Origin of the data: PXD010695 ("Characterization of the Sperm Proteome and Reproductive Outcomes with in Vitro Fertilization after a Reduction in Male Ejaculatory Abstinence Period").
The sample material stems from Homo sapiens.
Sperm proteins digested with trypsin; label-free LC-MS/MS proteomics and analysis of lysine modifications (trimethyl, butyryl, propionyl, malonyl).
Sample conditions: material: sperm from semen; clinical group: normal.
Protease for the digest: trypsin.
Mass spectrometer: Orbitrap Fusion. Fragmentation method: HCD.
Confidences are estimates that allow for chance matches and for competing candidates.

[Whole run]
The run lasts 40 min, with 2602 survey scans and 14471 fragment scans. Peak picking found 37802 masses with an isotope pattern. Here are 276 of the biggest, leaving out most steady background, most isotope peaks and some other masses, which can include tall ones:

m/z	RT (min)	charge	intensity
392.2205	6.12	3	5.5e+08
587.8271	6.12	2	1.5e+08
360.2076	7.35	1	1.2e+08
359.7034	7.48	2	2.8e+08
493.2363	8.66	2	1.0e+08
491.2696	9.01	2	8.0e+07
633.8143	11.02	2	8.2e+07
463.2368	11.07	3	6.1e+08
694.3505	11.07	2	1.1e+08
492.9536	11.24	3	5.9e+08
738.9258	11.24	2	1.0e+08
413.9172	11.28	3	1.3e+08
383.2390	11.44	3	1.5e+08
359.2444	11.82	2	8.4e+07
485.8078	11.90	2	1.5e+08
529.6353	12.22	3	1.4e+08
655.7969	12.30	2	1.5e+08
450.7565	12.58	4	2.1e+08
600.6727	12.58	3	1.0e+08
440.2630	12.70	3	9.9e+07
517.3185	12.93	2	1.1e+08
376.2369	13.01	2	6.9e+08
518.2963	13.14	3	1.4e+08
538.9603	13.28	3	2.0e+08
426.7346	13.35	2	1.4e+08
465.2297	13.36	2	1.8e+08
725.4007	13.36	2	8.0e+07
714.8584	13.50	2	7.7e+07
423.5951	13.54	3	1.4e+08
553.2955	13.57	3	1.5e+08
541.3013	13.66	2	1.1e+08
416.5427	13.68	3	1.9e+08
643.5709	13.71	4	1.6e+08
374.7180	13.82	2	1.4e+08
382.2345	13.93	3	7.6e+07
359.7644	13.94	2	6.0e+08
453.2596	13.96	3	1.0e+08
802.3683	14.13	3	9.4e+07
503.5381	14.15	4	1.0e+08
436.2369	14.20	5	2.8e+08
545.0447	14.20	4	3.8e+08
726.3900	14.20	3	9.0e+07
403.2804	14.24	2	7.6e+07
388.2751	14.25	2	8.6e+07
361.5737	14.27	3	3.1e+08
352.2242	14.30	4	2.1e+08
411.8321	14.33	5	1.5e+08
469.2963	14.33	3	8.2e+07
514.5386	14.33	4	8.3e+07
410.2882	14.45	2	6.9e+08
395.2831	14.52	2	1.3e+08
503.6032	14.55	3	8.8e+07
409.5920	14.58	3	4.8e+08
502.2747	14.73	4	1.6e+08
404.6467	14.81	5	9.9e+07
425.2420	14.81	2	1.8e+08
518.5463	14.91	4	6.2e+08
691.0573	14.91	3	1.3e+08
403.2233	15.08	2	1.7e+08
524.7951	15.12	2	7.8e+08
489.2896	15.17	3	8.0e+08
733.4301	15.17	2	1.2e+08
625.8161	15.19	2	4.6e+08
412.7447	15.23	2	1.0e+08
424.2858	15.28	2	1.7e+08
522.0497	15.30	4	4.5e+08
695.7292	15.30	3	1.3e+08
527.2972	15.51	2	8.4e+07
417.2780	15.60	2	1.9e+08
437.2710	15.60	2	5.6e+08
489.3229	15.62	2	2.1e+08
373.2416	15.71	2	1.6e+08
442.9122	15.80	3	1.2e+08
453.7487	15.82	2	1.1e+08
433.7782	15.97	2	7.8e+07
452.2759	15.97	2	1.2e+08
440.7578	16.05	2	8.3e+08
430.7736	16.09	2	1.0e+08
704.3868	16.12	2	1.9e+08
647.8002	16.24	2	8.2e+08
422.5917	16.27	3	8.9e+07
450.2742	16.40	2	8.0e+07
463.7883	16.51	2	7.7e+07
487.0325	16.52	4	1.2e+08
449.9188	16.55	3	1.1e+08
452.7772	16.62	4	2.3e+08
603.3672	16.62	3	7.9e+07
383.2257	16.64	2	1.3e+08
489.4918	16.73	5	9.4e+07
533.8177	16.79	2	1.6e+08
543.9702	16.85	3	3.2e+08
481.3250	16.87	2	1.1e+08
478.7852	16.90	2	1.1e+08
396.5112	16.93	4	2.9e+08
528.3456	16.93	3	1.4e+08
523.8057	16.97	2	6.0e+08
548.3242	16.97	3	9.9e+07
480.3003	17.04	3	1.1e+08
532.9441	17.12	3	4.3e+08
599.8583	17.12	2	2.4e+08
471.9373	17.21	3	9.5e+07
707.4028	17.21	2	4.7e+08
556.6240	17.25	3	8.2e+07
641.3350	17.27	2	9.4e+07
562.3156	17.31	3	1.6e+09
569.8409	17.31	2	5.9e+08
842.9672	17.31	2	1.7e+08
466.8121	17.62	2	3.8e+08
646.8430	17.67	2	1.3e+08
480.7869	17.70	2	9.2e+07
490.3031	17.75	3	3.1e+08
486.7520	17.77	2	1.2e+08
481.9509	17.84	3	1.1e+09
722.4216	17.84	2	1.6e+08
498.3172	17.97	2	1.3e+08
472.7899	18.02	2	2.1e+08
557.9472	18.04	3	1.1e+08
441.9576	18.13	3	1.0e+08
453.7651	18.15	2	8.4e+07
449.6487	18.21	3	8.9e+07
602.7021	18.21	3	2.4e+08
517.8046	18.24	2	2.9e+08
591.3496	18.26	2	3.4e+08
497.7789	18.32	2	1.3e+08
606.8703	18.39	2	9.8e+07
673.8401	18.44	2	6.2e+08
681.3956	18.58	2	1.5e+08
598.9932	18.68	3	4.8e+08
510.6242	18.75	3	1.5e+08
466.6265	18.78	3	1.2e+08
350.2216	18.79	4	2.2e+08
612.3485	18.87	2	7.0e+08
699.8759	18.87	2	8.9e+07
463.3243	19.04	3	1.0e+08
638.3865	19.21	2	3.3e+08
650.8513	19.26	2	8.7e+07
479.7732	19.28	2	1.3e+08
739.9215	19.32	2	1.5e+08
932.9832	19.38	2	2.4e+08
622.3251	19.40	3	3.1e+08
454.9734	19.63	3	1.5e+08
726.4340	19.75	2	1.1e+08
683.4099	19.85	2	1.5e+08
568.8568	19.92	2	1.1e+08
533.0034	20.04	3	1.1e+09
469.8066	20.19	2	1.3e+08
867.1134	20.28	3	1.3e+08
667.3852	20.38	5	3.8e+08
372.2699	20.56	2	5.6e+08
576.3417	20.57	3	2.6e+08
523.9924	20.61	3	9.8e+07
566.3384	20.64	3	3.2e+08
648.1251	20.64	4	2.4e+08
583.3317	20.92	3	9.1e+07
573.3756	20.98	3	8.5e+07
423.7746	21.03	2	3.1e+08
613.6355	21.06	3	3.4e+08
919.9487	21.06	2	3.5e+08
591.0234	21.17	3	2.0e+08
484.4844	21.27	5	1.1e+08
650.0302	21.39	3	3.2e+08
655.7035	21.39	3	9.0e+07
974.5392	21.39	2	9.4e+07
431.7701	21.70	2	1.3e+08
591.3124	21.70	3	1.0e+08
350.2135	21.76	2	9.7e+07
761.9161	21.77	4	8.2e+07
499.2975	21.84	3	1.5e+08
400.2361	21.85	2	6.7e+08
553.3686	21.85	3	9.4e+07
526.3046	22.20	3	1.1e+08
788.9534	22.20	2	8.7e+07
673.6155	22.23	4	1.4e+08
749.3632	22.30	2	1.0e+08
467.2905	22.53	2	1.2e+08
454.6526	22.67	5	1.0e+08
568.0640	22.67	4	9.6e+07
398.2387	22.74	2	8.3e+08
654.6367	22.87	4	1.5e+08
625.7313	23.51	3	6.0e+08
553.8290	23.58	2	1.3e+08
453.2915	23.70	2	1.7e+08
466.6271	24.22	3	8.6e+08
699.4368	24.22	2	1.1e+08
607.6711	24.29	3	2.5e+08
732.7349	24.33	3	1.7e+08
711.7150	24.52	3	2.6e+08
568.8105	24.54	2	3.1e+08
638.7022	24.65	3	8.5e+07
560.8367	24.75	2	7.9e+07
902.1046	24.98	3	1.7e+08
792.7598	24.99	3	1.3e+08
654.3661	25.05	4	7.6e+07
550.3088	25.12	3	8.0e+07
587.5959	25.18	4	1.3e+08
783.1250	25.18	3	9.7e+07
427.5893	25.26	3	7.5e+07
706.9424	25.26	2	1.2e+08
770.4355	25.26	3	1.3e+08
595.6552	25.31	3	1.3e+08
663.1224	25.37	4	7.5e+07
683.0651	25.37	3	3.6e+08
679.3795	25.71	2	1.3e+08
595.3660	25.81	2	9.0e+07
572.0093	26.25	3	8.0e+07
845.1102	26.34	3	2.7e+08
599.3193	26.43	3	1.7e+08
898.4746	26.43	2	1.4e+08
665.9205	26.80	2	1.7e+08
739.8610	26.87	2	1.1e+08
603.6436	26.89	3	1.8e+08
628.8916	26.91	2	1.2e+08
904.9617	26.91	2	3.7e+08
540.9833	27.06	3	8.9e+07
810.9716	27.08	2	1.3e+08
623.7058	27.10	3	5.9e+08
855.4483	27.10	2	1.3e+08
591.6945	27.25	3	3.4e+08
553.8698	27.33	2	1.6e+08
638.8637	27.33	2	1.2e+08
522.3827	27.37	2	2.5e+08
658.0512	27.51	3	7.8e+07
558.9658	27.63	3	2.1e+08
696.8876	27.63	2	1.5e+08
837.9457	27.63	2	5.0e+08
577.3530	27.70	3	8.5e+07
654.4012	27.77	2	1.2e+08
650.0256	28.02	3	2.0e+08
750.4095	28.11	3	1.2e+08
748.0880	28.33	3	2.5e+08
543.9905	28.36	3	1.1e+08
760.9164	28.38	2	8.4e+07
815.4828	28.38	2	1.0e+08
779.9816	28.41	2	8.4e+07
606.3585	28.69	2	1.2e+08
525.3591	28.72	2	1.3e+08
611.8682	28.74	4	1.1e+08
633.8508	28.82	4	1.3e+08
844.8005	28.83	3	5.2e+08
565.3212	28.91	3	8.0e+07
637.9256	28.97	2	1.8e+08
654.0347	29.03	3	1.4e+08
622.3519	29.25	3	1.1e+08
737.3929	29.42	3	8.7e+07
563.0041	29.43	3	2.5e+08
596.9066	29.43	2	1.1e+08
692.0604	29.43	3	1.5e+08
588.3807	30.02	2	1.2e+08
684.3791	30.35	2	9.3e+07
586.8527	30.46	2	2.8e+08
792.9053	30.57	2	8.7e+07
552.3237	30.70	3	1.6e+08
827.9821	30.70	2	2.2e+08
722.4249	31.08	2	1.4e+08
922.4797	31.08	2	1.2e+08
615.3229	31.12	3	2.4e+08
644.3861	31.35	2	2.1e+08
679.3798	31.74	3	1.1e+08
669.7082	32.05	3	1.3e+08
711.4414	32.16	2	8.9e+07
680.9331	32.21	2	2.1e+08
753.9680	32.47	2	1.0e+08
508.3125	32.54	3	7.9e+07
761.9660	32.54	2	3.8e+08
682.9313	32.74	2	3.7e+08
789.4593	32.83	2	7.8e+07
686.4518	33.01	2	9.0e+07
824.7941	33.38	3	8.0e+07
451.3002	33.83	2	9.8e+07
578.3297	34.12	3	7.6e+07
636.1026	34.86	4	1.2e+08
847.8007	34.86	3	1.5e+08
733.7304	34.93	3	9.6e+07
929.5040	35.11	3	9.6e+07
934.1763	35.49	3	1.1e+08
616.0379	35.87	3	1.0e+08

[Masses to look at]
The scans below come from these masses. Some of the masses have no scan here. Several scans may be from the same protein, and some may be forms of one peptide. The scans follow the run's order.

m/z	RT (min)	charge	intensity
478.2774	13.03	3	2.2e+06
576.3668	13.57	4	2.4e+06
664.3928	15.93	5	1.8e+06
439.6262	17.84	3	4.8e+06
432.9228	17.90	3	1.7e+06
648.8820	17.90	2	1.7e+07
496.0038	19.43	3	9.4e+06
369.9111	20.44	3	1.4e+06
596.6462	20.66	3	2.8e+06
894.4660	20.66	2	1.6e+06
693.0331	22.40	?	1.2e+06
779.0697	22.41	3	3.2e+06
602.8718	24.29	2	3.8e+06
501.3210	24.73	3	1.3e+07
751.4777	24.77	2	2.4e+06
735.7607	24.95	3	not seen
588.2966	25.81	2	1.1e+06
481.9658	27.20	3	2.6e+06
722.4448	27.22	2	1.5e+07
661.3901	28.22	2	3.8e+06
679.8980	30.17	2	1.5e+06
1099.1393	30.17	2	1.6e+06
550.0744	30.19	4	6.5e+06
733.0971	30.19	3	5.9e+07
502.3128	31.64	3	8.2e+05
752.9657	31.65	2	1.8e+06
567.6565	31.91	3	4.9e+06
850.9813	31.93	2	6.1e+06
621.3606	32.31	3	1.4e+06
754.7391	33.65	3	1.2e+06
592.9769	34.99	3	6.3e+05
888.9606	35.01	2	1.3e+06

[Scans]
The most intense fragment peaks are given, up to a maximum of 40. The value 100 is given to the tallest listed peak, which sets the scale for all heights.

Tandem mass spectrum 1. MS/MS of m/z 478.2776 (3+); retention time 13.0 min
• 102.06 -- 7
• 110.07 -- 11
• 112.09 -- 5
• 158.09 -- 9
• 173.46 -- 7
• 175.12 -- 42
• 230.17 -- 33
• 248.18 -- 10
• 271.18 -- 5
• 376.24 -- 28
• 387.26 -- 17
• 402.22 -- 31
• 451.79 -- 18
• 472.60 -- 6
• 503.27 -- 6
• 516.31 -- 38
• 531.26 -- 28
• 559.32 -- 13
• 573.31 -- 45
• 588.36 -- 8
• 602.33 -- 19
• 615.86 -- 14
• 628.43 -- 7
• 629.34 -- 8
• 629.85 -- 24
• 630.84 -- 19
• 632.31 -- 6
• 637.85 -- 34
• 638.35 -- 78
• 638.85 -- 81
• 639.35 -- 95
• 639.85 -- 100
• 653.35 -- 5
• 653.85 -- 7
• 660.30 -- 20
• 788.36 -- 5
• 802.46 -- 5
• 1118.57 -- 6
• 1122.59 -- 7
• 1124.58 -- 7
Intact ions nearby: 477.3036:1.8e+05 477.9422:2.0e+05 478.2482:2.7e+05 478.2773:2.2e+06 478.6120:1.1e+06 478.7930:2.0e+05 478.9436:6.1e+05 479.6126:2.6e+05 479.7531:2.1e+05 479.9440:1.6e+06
Call: [+229.1629]-GDEEQK[+229.1629]LR, confident, 99%
Protein: Calcineurin subunit B type 2 (PPP3R2, Q96LZ3)
Fragment assignments:
175.12: y1
387.26: y4++
451.79: y5++
516.31: y6++
402.22: b2
531.26: b3
660.30: b4
788.36: b5
573.31: b6++
629.85: b7++
158.09: y1-NH3
271.18: y2-NH3
628.43: y3-NH3
503.27: a3
632.31: a4
472.60: precursor-NH3+++
102.06: Imm-E
112.09: Imm-R-NH3
230.17: tag ion

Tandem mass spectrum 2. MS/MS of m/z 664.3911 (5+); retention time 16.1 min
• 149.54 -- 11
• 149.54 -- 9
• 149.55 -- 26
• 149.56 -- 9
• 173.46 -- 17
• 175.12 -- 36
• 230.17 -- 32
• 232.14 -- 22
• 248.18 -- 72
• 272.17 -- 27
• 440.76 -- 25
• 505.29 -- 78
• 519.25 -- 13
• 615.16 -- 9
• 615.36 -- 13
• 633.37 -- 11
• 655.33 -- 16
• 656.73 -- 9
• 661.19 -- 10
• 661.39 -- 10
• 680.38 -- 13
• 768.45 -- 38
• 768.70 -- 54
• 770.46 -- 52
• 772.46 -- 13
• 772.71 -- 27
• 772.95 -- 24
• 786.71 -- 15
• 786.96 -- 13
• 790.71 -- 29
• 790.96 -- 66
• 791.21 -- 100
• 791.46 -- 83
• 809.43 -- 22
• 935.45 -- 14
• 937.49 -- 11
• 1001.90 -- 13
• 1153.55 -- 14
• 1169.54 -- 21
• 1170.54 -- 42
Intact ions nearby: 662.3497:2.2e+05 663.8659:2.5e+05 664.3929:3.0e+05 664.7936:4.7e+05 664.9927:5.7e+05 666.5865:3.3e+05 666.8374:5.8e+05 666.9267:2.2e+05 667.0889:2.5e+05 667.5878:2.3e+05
Call: no reliable match

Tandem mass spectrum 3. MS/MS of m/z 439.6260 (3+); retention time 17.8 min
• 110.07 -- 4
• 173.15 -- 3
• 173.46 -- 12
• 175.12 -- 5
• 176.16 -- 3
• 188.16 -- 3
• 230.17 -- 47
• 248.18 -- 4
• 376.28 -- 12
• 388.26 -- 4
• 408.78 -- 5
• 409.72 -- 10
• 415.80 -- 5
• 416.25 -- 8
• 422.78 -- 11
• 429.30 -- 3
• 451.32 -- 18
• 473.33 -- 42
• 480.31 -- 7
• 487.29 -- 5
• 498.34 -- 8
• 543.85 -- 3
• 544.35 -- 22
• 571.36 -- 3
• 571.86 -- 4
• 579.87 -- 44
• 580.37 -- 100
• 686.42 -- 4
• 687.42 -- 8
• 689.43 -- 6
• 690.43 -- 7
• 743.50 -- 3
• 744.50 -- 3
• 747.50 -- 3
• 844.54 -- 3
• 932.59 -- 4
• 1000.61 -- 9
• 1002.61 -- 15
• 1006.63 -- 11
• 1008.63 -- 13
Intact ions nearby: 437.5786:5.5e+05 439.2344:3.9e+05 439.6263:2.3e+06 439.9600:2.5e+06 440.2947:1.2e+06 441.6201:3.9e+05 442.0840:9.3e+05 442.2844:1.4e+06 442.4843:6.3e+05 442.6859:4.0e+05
Call: unassigned

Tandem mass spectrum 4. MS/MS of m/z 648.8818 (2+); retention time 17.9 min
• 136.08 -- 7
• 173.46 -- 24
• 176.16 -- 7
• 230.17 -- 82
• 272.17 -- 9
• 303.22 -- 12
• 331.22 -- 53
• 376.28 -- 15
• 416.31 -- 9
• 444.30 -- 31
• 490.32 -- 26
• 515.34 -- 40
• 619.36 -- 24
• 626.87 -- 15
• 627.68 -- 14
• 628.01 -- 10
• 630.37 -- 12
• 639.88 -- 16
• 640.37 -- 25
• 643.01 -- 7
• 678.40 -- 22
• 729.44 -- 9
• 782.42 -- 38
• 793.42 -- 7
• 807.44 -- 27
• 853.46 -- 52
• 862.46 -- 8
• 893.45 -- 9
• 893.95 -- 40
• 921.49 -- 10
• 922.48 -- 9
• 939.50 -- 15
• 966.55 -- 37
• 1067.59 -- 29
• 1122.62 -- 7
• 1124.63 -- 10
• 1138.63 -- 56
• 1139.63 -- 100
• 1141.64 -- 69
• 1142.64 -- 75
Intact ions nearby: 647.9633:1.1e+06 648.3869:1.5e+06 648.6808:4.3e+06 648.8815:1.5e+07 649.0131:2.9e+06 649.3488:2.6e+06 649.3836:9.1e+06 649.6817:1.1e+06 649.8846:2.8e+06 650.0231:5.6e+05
Call: [+229.1629]-TIAYENK[+229.1629], confident, 99%
Protein: Galectin-3-binding protein (LGALS3BP, Q08380)
Fragment assignments:
376.28: y1
490.32: y2
619.36: y3
782.42: y4
853.46: y5
966.55: y6
331.22: b1
444.30: b2
515.34: b3
678.40: b4
807.44: b5
921.49: b6
303.22: a1
416.31: a2
639.88: precursor-H2O++
640.37: precursor-NH3++
136.08: Imm-Y
230.17: tag ion

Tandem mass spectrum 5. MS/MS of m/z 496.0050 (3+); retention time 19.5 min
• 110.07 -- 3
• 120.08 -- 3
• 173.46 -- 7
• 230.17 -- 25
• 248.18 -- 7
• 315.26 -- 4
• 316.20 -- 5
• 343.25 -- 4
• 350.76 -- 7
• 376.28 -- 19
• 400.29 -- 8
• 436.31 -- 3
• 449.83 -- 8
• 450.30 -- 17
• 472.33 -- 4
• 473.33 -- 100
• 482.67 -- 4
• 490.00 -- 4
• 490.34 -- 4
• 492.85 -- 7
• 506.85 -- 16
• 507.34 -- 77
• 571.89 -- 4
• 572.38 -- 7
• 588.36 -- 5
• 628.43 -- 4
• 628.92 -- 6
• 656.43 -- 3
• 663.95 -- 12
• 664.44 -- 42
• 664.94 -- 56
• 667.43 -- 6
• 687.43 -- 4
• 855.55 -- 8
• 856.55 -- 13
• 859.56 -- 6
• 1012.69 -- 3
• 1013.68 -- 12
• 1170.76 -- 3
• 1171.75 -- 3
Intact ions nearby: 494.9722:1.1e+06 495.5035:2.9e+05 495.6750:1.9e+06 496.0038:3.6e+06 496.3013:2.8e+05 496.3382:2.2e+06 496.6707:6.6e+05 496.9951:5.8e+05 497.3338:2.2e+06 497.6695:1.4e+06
Call: [+229.1629]-IK[+229.1629]VVDPK[+229.1629], confident, 99%
Protein: NHL repeat-containing protein 2 (NHLRC2, Q8NBF2)
Fragment assignments:
376.28: y1
473.33: y2
588.36: y3
687.43: y4
572.38: y6++
343.25: b1
350.76: b2++
400.29: b3++
449.83: b4++
1013.68: b5
507.34: b5++
315.26: a1
490.00: precursor-H2O+++
230.17: tag ion
490.34: precursor-H2O+++ isotope

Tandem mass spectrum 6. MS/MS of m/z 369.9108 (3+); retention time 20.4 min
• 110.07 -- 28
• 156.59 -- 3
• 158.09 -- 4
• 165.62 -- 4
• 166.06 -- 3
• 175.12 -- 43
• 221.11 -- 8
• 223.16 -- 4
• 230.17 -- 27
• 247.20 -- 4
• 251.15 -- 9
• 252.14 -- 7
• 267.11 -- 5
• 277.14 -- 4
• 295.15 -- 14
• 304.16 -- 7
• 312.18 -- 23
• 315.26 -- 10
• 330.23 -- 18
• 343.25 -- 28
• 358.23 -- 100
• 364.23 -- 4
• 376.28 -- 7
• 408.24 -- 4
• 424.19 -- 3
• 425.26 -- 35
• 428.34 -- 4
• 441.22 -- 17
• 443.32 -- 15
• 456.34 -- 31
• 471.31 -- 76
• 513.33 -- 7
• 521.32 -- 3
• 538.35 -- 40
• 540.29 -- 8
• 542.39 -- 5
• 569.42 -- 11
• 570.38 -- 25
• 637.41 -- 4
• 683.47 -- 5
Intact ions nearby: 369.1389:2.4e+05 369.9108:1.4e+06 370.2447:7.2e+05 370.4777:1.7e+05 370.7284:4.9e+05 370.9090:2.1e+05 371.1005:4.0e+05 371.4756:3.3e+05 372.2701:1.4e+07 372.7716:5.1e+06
Call: [+229.1629]-QLVLLHR, confident, 99%
Protein: Patatin-like phospholipase domain-containing protein 6 (PNPLA6, Q8IY17)
Fragment assignments:
175.12: y1
312.18: y2
156.59: y2++
425.26: y3
538.35: y4
637.41: y5
358.23: b1
471.31: b2
570.38: b3
683.47: b4
158.09: y1-NH3
295.15: y2-NH3
408.24: y3-NH3
521.32: y4-NH3
330.23: a1
443.32: a2
542.39: a3
364.23: precursor-NH3+++
223.16: internal LH-CO
251.15: internal LH
110.07: Imm-H
230.17: tag ion

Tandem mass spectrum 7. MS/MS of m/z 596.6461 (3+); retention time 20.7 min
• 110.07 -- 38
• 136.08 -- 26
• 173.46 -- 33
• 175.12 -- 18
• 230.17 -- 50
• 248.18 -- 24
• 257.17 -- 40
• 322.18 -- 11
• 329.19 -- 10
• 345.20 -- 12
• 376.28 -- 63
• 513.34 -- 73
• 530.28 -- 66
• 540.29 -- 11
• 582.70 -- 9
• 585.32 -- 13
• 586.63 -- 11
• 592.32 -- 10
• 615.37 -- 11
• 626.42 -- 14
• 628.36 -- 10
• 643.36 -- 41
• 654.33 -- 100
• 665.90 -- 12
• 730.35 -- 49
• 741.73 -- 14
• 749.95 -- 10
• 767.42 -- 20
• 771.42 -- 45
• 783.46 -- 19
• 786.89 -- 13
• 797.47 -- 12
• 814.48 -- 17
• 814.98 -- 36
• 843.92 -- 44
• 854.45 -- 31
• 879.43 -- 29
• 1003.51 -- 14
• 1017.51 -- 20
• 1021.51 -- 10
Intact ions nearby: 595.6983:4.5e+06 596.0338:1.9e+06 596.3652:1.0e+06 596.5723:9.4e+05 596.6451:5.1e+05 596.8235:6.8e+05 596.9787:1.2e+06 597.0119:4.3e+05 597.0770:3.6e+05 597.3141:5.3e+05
Call: [+229.1629]-N[+0.9840]GQIQYSIGGPNPGR, confident, 99%
Protein: NHL repeat-containing protein 2 (NHLRC2, Q8NBF2)
Fragment assignments:
175.12: y1
329.19: y3
540.29: y5
654.33: y7
767.42: y8
854.45: y9
1017.51: y10
345.20: b1
530.28: b3
643.36: b4
771.42: b5
1021.51: b7
1003.51: b7-H2O
615.37: a4
136.08: Imm-Y
230.17: tag ion

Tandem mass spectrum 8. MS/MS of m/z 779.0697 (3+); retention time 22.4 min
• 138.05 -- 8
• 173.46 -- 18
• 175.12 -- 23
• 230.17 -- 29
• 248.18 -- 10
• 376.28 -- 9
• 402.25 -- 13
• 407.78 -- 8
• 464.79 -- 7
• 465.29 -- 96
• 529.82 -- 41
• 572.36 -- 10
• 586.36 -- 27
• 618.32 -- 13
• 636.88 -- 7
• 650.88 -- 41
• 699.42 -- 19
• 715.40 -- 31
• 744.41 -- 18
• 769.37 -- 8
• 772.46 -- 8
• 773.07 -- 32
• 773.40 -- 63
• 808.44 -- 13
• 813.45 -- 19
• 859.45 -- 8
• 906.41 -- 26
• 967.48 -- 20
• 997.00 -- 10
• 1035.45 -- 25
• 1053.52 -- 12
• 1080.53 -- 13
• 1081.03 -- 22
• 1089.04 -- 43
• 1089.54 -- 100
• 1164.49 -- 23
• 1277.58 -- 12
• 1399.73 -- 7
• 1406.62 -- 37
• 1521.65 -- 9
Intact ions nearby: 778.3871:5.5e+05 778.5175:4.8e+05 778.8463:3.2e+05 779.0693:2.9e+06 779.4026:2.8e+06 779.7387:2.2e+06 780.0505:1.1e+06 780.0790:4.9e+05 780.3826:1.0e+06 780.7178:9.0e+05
Call: [+229.1629]-NK[+229.1629]IDELEEQC[+57.0215]SEINR, confident, 99%
Protein: Homer protein homolog 2 (HOMER2, Q9NSB8)
Fragment assignments:
175.12: y1
402.25: y3
618.32: y5
906.41: y7
1035.45: y8
1164.49: y9
1277.58: y10
1406.62: y11
1521.65: y12
407.78: b3++
465.29: b4++
529.82: b5++
586.36: b6++
650.88: b7++
715.40: b8++
859.45: b10++
967.48: b12++
773.07: precursor-H2O+++
773.40: precursor-NH3+++
230.17: tag ion

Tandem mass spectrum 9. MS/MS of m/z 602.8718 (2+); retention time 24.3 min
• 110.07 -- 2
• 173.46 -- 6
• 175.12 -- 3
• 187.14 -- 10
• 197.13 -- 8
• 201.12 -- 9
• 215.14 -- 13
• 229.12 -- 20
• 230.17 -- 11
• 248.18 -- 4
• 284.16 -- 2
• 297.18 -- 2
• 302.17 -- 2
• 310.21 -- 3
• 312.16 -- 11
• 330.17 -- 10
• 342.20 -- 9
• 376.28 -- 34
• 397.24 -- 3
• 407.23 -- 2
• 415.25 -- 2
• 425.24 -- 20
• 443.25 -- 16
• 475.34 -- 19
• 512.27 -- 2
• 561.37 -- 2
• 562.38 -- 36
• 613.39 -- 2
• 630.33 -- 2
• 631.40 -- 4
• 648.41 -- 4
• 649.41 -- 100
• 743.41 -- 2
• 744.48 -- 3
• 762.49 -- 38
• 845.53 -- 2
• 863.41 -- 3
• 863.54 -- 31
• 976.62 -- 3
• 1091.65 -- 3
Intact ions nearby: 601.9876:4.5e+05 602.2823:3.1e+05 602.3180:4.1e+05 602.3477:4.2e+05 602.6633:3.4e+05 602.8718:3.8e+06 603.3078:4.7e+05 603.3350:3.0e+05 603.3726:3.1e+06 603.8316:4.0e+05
Call: IDITLSSVK[+229.1629], confident, 99%
Protein: Galectin-3-binding protein (LGALS3BP, Q08380)
Fragment assignments:
376.28: y1
475.34: y2
562.38: y3
649.41: y4
762.49: y5
863.54: y6
976.62: y7
1091.65: y8
229.12: b2
342.20: b3
443.25: b4
631.40: y4-H2O
744.48: y5-H2O
845.53: y6-H2O
425.24: b4-H2O
201.12: a2
415.25: a4
187.14: internal IT-CO
197.13: internal IT-H2O
215.14: internal IT
284.16: internal TLS-H2O
302.17: internal TLS
312.16: internal DIT-H2O
330.17: internal DIT
230.17: tag ion

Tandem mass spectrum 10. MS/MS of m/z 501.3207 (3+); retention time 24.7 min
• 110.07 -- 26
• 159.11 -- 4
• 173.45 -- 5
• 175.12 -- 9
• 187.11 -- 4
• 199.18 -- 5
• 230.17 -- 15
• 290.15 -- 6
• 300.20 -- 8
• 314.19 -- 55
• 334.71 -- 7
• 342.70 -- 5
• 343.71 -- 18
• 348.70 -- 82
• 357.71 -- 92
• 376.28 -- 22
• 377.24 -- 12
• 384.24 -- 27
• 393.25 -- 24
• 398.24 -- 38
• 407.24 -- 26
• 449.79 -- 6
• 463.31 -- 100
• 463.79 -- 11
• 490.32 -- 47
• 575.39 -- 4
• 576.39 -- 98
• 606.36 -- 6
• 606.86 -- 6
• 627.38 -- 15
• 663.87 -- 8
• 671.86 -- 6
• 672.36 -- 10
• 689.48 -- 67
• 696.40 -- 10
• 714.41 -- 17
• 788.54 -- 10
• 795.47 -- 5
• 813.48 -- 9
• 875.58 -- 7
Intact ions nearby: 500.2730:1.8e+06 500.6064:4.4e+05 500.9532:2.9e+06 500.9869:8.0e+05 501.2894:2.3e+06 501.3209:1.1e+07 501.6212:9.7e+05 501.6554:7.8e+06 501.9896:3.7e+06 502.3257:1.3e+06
Call: [+229.1629]-FIHSVIISK[+229.1629], confident, 99%
Protein: Uncharacterized protein C19orf18 (C19orf18, Q8NEA5)
Fragment assignments:
376.28: y1
463.31: y2
576.39: y3
689.48: y4
788.54: y5
875.58: y6
377.24: b1
490.32: b2
627.38: b3
314.19: b3++
714.41: b4
357.71: b4++
813.48: b5
407.24: b5++
463.79: b6++
696.40: b4-H2O
348.70: b4-H2O++
795.47: b5-H2O
398.24: b5-H2O++
159.11: internal SV-CO
187.11: internal SV
110.07: Imm-H
230.17: tag ion

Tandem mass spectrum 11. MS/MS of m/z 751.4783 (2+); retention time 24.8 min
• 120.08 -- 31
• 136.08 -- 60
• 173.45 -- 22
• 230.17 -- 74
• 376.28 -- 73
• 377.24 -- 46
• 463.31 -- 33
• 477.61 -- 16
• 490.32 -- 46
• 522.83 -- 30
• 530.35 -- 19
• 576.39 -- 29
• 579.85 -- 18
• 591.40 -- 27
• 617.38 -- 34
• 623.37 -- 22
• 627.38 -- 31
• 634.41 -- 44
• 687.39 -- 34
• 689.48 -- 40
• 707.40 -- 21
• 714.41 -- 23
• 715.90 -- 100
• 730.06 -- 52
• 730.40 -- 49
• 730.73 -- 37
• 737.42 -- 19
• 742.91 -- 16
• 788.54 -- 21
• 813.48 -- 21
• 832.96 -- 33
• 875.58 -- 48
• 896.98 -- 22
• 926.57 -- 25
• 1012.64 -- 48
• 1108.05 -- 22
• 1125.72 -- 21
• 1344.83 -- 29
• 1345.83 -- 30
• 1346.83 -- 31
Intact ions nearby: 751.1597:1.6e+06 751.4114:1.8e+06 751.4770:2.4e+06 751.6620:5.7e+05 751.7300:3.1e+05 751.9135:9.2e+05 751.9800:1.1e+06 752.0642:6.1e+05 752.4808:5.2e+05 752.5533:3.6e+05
Same neutral mass as scan 10, at another charge and at about the same time. Shared peaks include scan 10's b4, b5, y1, y2, y3, y4, y5 and y6.
Call: [+229.1629]-FIHSVIISK[+229.1629], confident, 99%
Protein: Uncharacterized protein C19orf18 (C19orf18, Q8NEA5)
Fragment assignments:
376.28: y1
463.31: y2
576.39: y3
689.48: y4
788.54: y5
875.58: y6
1012.64: y7
1125.72: y8
377.24: b1
490.32: b2
627.38: b3
714.41: b4
813.48: b5
926.57: b6
120.08: Imm-F
230.17: tag ion

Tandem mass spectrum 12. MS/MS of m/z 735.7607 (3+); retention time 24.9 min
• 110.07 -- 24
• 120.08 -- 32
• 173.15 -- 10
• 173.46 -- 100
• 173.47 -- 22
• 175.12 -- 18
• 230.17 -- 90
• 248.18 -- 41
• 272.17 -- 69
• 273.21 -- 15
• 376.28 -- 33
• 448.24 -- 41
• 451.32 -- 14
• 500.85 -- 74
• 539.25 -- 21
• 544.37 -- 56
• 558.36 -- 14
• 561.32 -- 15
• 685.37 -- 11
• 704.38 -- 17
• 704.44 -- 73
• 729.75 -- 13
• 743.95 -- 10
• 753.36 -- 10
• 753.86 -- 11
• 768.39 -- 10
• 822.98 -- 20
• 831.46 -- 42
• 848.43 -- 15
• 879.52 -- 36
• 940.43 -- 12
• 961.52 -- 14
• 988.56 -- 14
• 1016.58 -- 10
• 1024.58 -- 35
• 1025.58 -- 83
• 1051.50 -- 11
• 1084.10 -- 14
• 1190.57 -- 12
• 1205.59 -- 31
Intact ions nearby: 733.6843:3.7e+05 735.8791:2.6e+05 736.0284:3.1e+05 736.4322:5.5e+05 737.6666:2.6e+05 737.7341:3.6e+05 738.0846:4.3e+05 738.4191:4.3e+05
Call: [+229.1629]-W[+31.9898]LSAEIEDVK[+229.1629]PAK[+229.1629], fairly confident, 90%
Protein: NADH dehydrogenase [ubiquinone] 1 alpha subcomplex subunit 9, mitochondrial (NDUFA9, Q16795)
Fragment assignments:
376.28: y1
544.37: y3
451.32: y4++
500.85: y5++
558.36: y6++
743.95: y9++
822.98: y11++
879.52: y12++
448.24: b1
561.32: b2
848.43: b5
961.52: b6
1205.59: b8
831.46: b10++
729.75: precursor-H2O+++
230.17: tag ion

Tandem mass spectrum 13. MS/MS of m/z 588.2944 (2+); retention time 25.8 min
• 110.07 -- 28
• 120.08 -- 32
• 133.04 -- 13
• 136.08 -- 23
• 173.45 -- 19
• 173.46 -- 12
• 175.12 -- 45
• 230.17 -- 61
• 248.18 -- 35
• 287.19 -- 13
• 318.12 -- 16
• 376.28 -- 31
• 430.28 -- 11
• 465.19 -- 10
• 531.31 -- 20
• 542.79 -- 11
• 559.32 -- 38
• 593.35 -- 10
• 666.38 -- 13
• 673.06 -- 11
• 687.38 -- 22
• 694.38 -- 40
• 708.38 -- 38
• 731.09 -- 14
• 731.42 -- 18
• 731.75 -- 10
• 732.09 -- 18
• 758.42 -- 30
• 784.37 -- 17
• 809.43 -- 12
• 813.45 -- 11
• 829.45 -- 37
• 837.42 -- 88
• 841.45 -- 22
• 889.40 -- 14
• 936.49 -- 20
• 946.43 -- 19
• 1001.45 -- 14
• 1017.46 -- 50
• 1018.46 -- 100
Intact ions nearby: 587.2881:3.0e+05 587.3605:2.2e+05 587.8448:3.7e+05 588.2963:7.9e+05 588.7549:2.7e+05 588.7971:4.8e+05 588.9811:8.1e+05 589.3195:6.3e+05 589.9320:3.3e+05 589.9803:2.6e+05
Call: [+229.1629]-GPFYFC[+57.0215]R, confident, 98%
Protein: Ral GTPase-activating protein subunit alpha-2 (RALGAPA2, Q2PPJ7)
Fragment assignments:
175.12: y1
889.40: y6
287.19: b1
531.31: b3
694.38: b4
841.45: b5
318.12: y2-NH3
465.19: y3-NH3
666.38: a4
813.45: a5
120.08: Imm-F
133.04: Imm-C(cam)
136.08: Imm-Y
230.17: tag ion
Apparently also in the isolation window: [+229.1629]-SLYDEVAAQGEVVR/3 at m/z 588.98, with b2 430.28, y5 559.32, b3 593.35, y6 687.38, b4 708.38, y7 758.42, y8 829.45, b5 837.42, b6 936.49

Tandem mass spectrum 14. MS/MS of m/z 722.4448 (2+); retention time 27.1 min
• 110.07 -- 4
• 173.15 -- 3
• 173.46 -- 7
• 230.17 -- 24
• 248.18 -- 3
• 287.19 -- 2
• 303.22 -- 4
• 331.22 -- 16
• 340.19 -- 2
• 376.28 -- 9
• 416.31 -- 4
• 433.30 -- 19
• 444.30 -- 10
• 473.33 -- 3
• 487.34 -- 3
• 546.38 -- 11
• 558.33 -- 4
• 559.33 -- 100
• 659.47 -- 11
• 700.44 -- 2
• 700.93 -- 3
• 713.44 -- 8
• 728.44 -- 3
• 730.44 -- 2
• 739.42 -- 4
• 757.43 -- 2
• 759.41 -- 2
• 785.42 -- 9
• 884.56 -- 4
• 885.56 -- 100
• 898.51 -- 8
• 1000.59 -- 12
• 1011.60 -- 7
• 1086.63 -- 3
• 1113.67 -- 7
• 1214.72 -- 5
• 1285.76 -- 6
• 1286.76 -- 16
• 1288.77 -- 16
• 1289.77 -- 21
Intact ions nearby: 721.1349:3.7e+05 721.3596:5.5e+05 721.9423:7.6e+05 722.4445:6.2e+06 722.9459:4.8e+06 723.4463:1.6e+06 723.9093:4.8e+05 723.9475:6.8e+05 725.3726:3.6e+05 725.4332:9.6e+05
Call: [+229.1629]-TIDPELLGK[+229.1629], confident, 99%
Protein: N-acetylglucosamine-6-sulfatase (GNS, P15586)
Fragment assignments:
376.28: y1
433.30: y2
546.38: y3
659.47: y4
885.56: y6
1000.59: y7
1113.67: y8
331.22: b1
444.30: b2
559.33: b3
785.42: b5
898.51: b6
1011.60: b7
303.22: a1
416.31: a2
757.43: a5
713.44: precursor-H2O++
340.19: internal PEL
230.17: tag ion

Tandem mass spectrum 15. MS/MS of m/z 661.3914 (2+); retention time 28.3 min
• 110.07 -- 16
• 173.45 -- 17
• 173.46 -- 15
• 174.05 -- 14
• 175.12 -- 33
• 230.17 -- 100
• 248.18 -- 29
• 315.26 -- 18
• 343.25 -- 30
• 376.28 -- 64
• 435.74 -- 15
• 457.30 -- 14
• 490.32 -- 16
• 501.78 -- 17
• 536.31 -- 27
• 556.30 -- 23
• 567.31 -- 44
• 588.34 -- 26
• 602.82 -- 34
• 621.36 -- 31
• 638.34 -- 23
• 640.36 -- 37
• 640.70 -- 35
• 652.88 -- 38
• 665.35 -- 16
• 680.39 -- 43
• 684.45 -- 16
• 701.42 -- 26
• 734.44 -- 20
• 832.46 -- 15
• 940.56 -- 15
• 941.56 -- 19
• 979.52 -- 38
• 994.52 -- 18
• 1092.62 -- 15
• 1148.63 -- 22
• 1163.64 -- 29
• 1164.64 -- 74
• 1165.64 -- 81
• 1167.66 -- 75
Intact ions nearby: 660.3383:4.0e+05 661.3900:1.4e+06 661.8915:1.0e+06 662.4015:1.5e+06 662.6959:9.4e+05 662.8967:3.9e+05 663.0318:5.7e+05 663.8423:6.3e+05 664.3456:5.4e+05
Call: [+229.1629]-LNMLMNK[+229.1629], confident, 99%
Protein: Coiled-coil domain-containing protein 40 (CCDC40, Q4G0X9)
Fragment assignments:
376.28: y1
490.32: y2
621.36: y3
734.44: y4
979.52: y6
343.25: b1
457.30: b2
588.34: b3
701.42: b4
832.46: b5
315.26: a1
652.88: precursor-NH3++
230.17: tag ion

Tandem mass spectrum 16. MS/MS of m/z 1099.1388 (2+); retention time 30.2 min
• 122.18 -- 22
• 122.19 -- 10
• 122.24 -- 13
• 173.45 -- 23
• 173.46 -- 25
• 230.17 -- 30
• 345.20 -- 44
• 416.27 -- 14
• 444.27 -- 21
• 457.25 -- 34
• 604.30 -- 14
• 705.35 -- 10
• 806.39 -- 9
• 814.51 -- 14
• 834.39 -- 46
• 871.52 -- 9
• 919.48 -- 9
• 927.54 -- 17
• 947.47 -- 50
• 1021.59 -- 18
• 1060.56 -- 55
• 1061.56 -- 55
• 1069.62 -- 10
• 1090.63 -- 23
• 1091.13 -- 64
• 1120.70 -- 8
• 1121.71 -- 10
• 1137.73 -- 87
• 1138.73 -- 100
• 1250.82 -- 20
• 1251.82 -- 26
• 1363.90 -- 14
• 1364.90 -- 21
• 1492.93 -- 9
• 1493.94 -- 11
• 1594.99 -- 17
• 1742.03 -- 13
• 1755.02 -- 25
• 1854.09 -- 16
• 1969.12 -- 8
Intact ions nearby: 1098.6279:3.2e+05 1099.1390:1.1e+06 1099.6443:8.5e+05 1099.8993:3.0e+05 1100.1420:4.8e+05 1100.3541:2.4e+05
Call: [+229.1629]-DVC[+57.0215]TELLPLIK[+229.1629]PQGR, confident, 99%
Protein: Carbonyl reductase [NADPH] 1 (CBR1, P16152)
Fragment assignments:
457.25: y4
814.51: y5
1137.73: y8
1250.82: y9
1363.90: y10
1492.93: y11
345.20: b1
444.27: b2
604.30: b3
705.35: b4
834.39: b5
947.47: b6
1060.56: b7
1120.70: y8-NH3
416.27: a2
806.39: a5
919.48: a6
1090.63: precursor-NH3++
230.17: tag ion
1061.56: b7 isotope
1121.71: y8-NH3 isotope
1138.73: y8 isotope
1251.82: y9 isotope
1364.90: y10 isotope
1493.94: y11 isotope

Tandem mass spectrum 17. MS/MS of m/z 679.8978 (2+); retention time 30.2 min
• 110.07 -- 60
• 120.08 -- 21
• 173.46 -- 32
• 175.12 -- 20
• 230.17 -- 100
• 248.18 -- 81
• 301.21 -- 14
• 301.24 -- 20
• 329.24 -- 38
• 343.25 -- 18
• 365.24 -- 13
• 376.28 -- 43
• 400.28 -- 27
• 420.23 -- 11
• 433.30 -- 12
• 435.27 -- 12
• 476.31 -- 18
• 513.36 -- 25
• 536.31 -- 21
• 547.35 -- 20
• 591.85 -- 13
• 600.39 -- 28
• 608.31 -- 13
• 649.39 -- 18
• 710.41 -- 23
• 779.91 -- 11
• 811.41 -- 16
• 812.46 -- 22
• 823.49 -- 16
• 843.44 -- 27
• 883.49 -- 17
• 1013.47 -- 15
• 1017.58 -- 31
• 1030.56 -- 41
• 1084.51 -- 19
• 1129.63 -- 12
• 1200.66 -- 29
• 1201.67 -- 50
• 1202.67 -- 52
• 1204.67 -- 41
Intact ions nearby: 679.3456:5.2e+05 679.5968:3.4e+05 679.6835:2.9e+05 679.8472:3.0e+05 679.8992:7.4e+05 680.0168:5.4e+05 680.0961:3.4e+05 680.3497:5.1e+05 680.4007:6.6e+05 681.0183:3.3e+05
Call: [+229.1629]-VFAYLC[+57.0215]K[+229.1629], confident, 99%
Protein: Centrosomal protein of 70 kDa (CEP70, Q8NHQ1)
Fragment assignments:
376.28: y1
536.31: y2
649.39: y3
812.46: y4
883.49: y5
1030.56: y6
329.24: b1
476.31: b2
547.35: b3
710.41: b4
823.49: b5
301.24: a1
120.08: Imm-F
230.17: tag ion

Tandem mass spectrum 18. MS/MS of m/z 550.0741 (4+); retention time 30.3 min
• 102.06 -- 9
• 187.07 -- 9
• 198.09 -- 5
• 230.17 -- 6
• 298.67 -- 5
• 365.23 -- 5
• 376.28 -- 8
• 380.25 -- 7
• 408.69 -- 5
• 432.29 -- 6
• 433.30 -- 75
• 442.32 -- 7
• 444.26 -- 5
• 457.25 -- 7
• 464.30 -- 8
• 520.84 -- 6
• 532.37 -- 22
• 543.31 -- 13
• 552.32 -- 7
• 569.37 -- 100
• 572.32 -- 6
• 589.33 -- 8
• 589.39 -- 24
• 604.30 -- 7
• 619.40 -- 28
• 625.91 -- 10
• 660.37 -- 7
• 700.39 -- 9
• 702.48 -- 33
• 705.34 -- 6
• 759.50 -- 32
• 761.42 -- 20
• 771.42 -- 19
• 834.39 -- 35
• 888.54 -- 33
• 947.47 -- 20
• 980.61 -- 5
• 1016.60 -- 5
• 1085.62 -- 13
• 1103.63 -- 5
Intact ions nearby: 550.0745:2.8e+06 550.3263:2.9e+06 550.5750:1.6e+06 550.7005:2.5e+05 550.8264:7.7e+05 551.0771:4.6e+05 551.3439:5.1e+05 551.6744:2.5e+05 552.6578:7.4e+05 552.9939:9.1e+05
The same neutral mass as scan 16, in a different charge state and at about the same time. Recurring here: that scan's b2, b3, b4, b5, b6 and y4.
Call: [+229.1629]-DVC[+57.0215]TELLPLIK[+229.1629]PQGR, confident, 99%
Protein: Carbonyl reductase [NADPH] 1 (CBR1, P16152)
Fragment assignments:
457.25: y4
464.30: y6++
520.84: y7++
569.37: y8++
625.91: y9++
444.26: b2
604.30: b3
705.34: b4
834.39: b5
947.47: b6
102.06: Imm-E
230.17: tag ion

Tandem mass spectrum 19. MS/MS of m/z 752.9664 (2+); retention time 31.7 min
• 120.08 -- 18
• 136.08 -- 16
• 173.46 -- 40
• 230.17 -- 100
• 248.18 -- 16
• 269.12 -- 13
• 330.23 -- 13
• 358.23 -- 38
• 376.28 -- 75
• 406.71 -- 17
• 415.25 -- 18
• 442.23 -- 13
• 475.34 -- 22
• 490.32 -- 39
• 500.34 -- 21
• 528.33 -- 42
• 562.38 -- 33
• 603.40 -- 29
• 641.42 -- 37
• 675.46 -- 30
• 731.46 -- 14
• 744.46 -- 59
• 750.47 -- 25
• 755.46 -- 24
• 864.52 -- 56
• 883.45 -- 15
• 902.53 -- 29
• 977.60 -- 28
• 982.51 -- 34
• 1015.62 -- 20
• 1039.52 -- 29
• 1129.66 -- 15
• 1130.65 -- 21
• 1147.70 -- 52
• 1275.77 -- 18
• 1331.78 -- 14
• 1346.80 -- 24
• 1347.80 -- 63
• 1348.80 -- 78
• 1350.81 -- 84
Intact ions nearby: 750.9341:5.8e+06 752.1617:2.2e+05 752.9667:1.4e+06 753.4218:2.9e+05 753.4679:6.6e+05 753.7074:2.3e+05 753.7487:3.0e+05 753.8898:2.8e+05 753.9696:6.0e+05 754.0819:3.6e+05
Call: [+229.1629]-QGLINFLNK[+229.1629], confident, 99%
Protein: Coiled-coil domain-containing protein 40 (CCDC40, Q4G0X9)
Fragment assignments:
376.28: y1
490.32: y2
603.40: y3
750.47: y4
864.52: y5
977.60: y6
1147.70: y8
358.23: b1
415.25: b2
528.33: b3
641.42: b4
755.46: b5
902.53: b6
1015.62: b7
1129.66: b8
330.23: a1
500.34: a3
744.46: precursor-NH3++
120.08: Imm-F
230.17: tag ion
1130.65: b8 isotope

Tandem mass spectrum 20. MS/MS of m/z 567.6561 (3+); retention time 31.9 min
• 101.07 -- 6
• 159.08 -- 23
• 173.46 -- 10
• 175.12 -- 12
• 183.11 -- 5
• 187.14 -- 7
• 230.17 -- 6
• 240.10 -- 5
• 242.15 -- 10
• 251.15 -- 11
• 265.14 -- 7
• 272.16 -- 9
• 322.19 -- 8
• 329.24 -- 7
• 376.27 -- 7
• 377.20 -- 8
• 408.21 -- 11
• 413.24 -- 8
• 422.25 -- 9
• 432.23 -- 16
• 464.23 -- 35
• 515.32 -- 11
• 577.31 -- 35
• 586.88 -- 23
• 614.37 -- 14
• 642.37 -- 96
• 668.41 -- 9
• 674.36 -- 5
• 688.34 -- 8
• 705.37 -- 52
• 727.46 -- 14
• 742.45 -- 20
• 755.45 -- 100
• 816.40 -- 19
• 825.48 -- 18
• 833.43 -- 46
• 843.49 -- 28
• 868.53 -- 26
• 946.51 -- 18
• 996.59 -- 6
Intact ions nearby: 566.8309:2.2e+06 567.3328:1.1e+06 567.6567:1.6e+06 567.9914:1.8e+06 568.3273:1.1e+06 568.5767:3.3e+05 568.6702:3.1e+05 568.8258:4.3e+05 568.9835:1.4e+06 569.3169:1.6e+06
Call: [+229.1629]-DSPLLLQQISAMR, confident, 99%
Protein: Dynactin subunit 1 (DCTN1, Q14203)
Fragment assignments:
175.12: y1
377.20: y3
464.23: y4
577.31: y5
705.37: y6
833.43: y7
946.51: y8
432.23: b2
642.37: b4
755.45: b5
868.53: b6
996.59: b7
688.34: y6-NH3
816.40: y7-NH3
408.21: y7-H2O++
614.37: a4
727.46: a5
159.08: internal SA
242.15: internal LQ
272.16: internal ISA
101.07: Imm-Q
230.17: tag ion

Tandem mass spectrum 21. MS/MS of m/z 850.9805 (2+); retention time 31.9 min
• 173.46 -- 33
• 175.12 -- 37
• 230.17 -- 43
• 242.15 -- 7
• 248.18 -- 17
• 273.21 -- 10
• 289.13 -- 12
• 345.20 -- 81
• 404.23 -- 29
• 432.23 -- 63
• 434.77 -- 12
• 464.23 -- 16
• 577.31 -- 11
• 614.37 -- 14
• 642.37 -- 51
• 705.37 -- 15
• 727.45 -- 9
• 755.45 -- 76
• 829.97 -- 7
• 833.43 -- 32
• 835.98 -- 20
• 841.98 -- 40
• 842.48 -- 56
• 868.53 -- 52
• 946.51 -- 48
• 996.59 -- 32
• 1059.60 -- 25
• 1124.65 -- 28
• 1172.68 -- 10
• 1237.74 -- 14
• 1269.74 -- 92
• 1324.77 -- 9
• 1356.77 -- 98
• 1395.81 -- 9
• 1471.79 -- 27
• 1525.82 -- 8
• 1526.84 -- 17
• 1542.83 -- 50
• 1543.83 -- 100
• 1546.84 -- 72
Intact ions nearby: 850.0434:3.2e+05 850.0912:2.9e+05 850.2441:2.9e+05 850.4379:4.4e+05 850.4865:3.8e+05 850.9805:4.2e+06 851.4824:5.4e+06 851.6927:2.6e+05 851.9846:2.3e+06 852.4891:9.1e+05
Same neutral mass as scan 20, at another charge and at about the same time. Recurring here: that scan's b6, b7, y1, y4, y5, y6, y7 and y8.
Call: [+229.1629]-DSPLLLQQISAMR, confident, 99%
Protein: Dynactin subunit 1 (DCTN1, Q14203)
Fragment assignments:
175.12: y1
464.23: y4
577.31: y5
705.37: y6
833.43: y7
946.51: y8
1059.60: y9
1172.68: y10
1269.74: y11
1356.77: y12
345.20: b1
432.23: b2
642.37: b4
755.45: b5
868.53: b6
996.59: b7
1124.65: b8
1237.74: b9
1324.77: b10
1395.81: b11
1526.84: b12
289.13: y2-NH3
404.23: a2
614.37: a4
727.45: a5
841.98: precursor-H2O++
842.48: precursor-NH3++
242.15: internal LQ
230.17: tag ion

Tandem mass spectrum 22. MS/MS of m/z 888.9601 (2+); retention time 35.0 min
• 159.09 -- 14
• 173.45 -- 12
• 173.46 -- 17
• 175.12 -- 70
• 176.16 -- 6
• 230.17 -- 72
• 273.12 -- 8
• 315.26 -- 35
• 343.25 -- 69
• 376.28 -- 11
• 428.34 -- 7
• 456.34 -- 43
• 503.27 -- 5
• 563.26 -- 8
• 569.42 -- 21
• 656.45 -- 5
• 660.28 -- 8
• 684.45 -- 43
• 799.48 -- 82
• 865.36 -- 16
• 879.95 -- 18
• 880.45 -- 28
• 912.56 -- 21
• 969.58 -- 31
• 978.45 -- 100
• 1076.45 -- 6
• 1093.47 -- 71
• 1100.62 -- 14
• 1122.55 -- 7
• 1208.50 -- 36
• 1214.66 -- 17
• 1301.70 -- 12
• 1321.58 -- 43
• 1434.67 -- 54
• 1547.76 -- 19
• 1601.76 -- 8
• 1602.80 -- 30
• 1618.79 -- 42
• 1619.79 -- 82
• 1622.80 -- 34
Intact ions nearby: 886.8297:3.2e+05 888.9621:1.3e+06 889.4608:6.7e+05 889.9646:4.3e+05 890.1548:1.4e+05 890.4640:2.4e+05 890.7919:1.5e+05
Call: [+229.1629]-LLLDDLGMNSWDR, confident, 99%
Protein: Ral GTPase-activating protein subunit alpha-2 (RALGAPA2, Q2PPJ7)
Fragment assignments:
175.12: y1
563.26: y4
865.36: y7
978.45: y8
1093.47: y9
1208.50: y10
1321.58: y11
1434.67: y12
343.25: b1
456.34: b2
569.42: b3
684.45: b4
799.48: b5
912.56: b6
969.58: b7
1100.62: b8
1214.66: b9
1301.70: b10
1602.80: b12
273.12: y2-NH3
660.28: y5-NH3
1076.45: y9-NH3
315.26: a1
428.34: a2
656.45: a4
879.95: precursor-H2O++
880.45: precursor-NH3++
159.09: Imm-W
230.17: tag ion

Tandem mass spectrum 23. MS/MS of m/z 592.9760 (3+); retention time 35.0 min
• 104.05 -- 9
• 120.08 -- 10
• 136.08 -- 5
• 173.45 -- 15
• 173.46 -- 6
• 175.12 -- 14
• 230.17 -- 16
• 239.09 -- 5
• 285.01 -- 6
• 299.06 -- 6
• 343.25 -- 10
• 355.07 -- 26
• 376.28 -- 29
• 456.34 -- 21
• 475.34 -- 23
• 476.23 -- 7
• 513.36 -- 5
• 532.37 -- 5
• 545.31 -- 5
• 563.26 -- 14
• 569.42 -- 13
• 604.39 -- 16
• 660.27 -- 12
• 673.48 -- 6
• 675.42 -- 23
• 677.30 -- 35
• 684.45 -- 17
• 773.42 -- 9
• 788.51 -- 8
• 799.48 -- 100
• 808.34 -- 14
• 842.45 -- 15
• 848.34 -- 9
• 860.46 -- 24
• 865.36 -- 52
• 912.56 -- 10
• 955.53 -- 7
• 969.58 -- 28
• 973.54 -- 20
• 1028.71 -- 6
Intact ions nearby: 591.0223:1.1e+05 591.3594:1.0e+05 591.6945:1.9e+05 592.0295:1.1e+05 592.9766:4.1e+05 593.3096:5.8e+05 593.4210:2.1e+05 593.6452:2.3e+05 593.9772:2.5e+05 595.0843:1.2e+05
Same neutral mass as scan 22, in a different charge state and at about the same time. The peaks in common include scan 22's b3, b4, b5, b6, b7, y1, y4 and y7.
Call: [+229.1629]-LLLDDLGMNSWDR, confident, 99%
Protein: Ral GTPase-activating protein subunit alpha-2 (RALGAPA2, Q2PPJ7)
Fragment assignments:
175.12: y1
476.23: y3
563.26: y4
677.30: y5
808.34: y6
865.36: y7
343.25: b1
456.34: b2
569.42: b3
684.45: b4
799.48: b5
912.56: b6
969.58: b7
660.27: y5-NH3
848.34: y7-NH3
104.05: Imm-M
230.17: tag ion

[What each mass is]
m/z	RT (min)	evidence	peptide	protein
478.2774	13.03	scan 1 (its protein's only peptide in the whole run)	[+229.1629]-GDEEQK[+229.1629]LR	PPP3R2 (rests on one peptide)
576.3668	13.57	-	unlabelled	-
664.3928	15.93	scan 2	unlabelled	-
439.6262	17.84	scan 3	unlabelled	-
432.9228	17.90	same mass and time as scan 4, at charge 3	[+229.1629]-TIAYENK[+229.1629]	LGALS3BP
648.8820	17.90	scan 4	[+229.1629]-TIAYENK[+229.1629]	LGALS3BP
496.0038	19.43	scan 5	[+229.1629]-IK[+229.1629]VVDPK[+229.1629]	NHLRC2
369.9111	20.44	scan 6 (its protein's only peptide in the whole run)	[+229.1629]-QLVLLHR	PNPLA6 (rests on one peptide)
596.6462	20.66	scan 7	[+229.1629]-N[+0.9840]GQIQYSIGGPNPGR	NHLRC2
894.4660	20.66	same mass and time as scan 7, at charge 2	[+229.1629]-N[+0.9840]GQIQYSIGGPNPGR	NHLRC2
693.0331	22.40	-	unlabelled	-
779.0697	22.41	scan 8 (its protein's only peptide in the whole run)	[+229.1629]-NK[+229.1629]IDELEEQC[+57.0215]SEINR	HOMER2 (rests on one peptide)
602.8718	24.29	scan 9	IDITLSSVK[+229.1629]	LGALS3BP
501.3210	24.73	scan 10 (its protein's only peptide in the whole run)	[+229.1629]-FIHSVIISK[+229.1629]	C19orf18 (rests on one peptide)
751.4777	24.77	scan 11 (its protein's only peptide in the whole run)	[+229.1629]-FIHSVIISK[+229.1629]	C19orf18 (rests on one peptide)
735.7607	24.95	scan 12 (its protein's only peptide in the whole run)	[+229.1629]-W[+31.9898]LSAEIEDVK[+229.1629]PAK[+229.1629]	NDUFA9 (rests on one peptide)
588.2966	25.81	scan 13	[+229.1629]-GPFYFC[+57.0215]R	RALGAPA2
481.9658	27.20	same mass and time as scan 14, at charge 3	[+229.1629]-TIDPELLGK[+229.1629]	GNS
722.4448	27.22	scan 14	[+229.1629]-TIDPELLGK[+229.1629]	GNS
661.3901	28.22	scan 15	[+229.1629]-LNMLMNK[+229.1629]	CCDC40
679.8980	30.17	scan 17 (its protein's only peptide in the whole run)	[+229.1629]-VFAYLC[+57.0215]K[+229.1629]	CEP70 (rests on one peptide)
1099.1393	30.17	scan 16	[+229.1629]-DVC[+57.0215]TELLPLIK[+229.1629]PQGR	CBR1
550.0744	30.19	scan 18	[+229.1629]-DVC[+57.0215]TELLPLIK[+229.1629]PQGR	CBR1
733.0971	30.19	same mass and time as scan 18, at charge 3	[+229.1629]-DVC[+57.0215]TELLPLIK[+229.1629]PQGR	CBR1
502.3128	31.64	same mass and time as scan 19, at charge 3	[+229.1629]-QGLINFLNK[+229.1629]	CCDC40
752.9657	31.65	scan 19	[+229.1629]-QGLINFLNK[+229.1629]	CCDC40
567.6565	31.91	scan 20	[+229.1629]-DSPLLLQQISAMR	DCTN1
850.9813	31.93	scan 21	[+229.1629]-DSPLLLQQISAMR	DCTN1
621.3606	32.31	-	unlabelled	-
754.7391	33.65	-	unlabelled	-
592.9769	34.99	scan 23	[+229.1629]-LLLDDLGMNSWDR	RALGAPA2
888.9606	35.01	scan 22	[+229.1629]-LLLDDLGMNSWDR	RALGAPA2

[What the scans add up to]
- Scans 4 and 9: 2 peptides of Galectin-3-binding protein (LGALS3BP, Q08380). These scans cover residues 217-225 and 515-521 of its 585 residues.
- Scans 5 and 7: 2 peptides of NHL repeat-containing protein 2 (NHLRC2, Q8NBF2). These scans cover residues 254-268 and 499-505 of its 726 residues.
- Scans 13, 22 and 23: 2 peptides of Ral GTPase-activating protein subunit alpha-2 (RALGAPA2, Q2PPJ7). These scans cover residues 1599-1618 of its 1873 residues.
- Scans 15 and 19: 2 peptides of Coiled-coil domain-containing protein 40 (CCDC40, Q4G0X9). These scans cover residues 727-735 and 843-849 of its 1142 residues.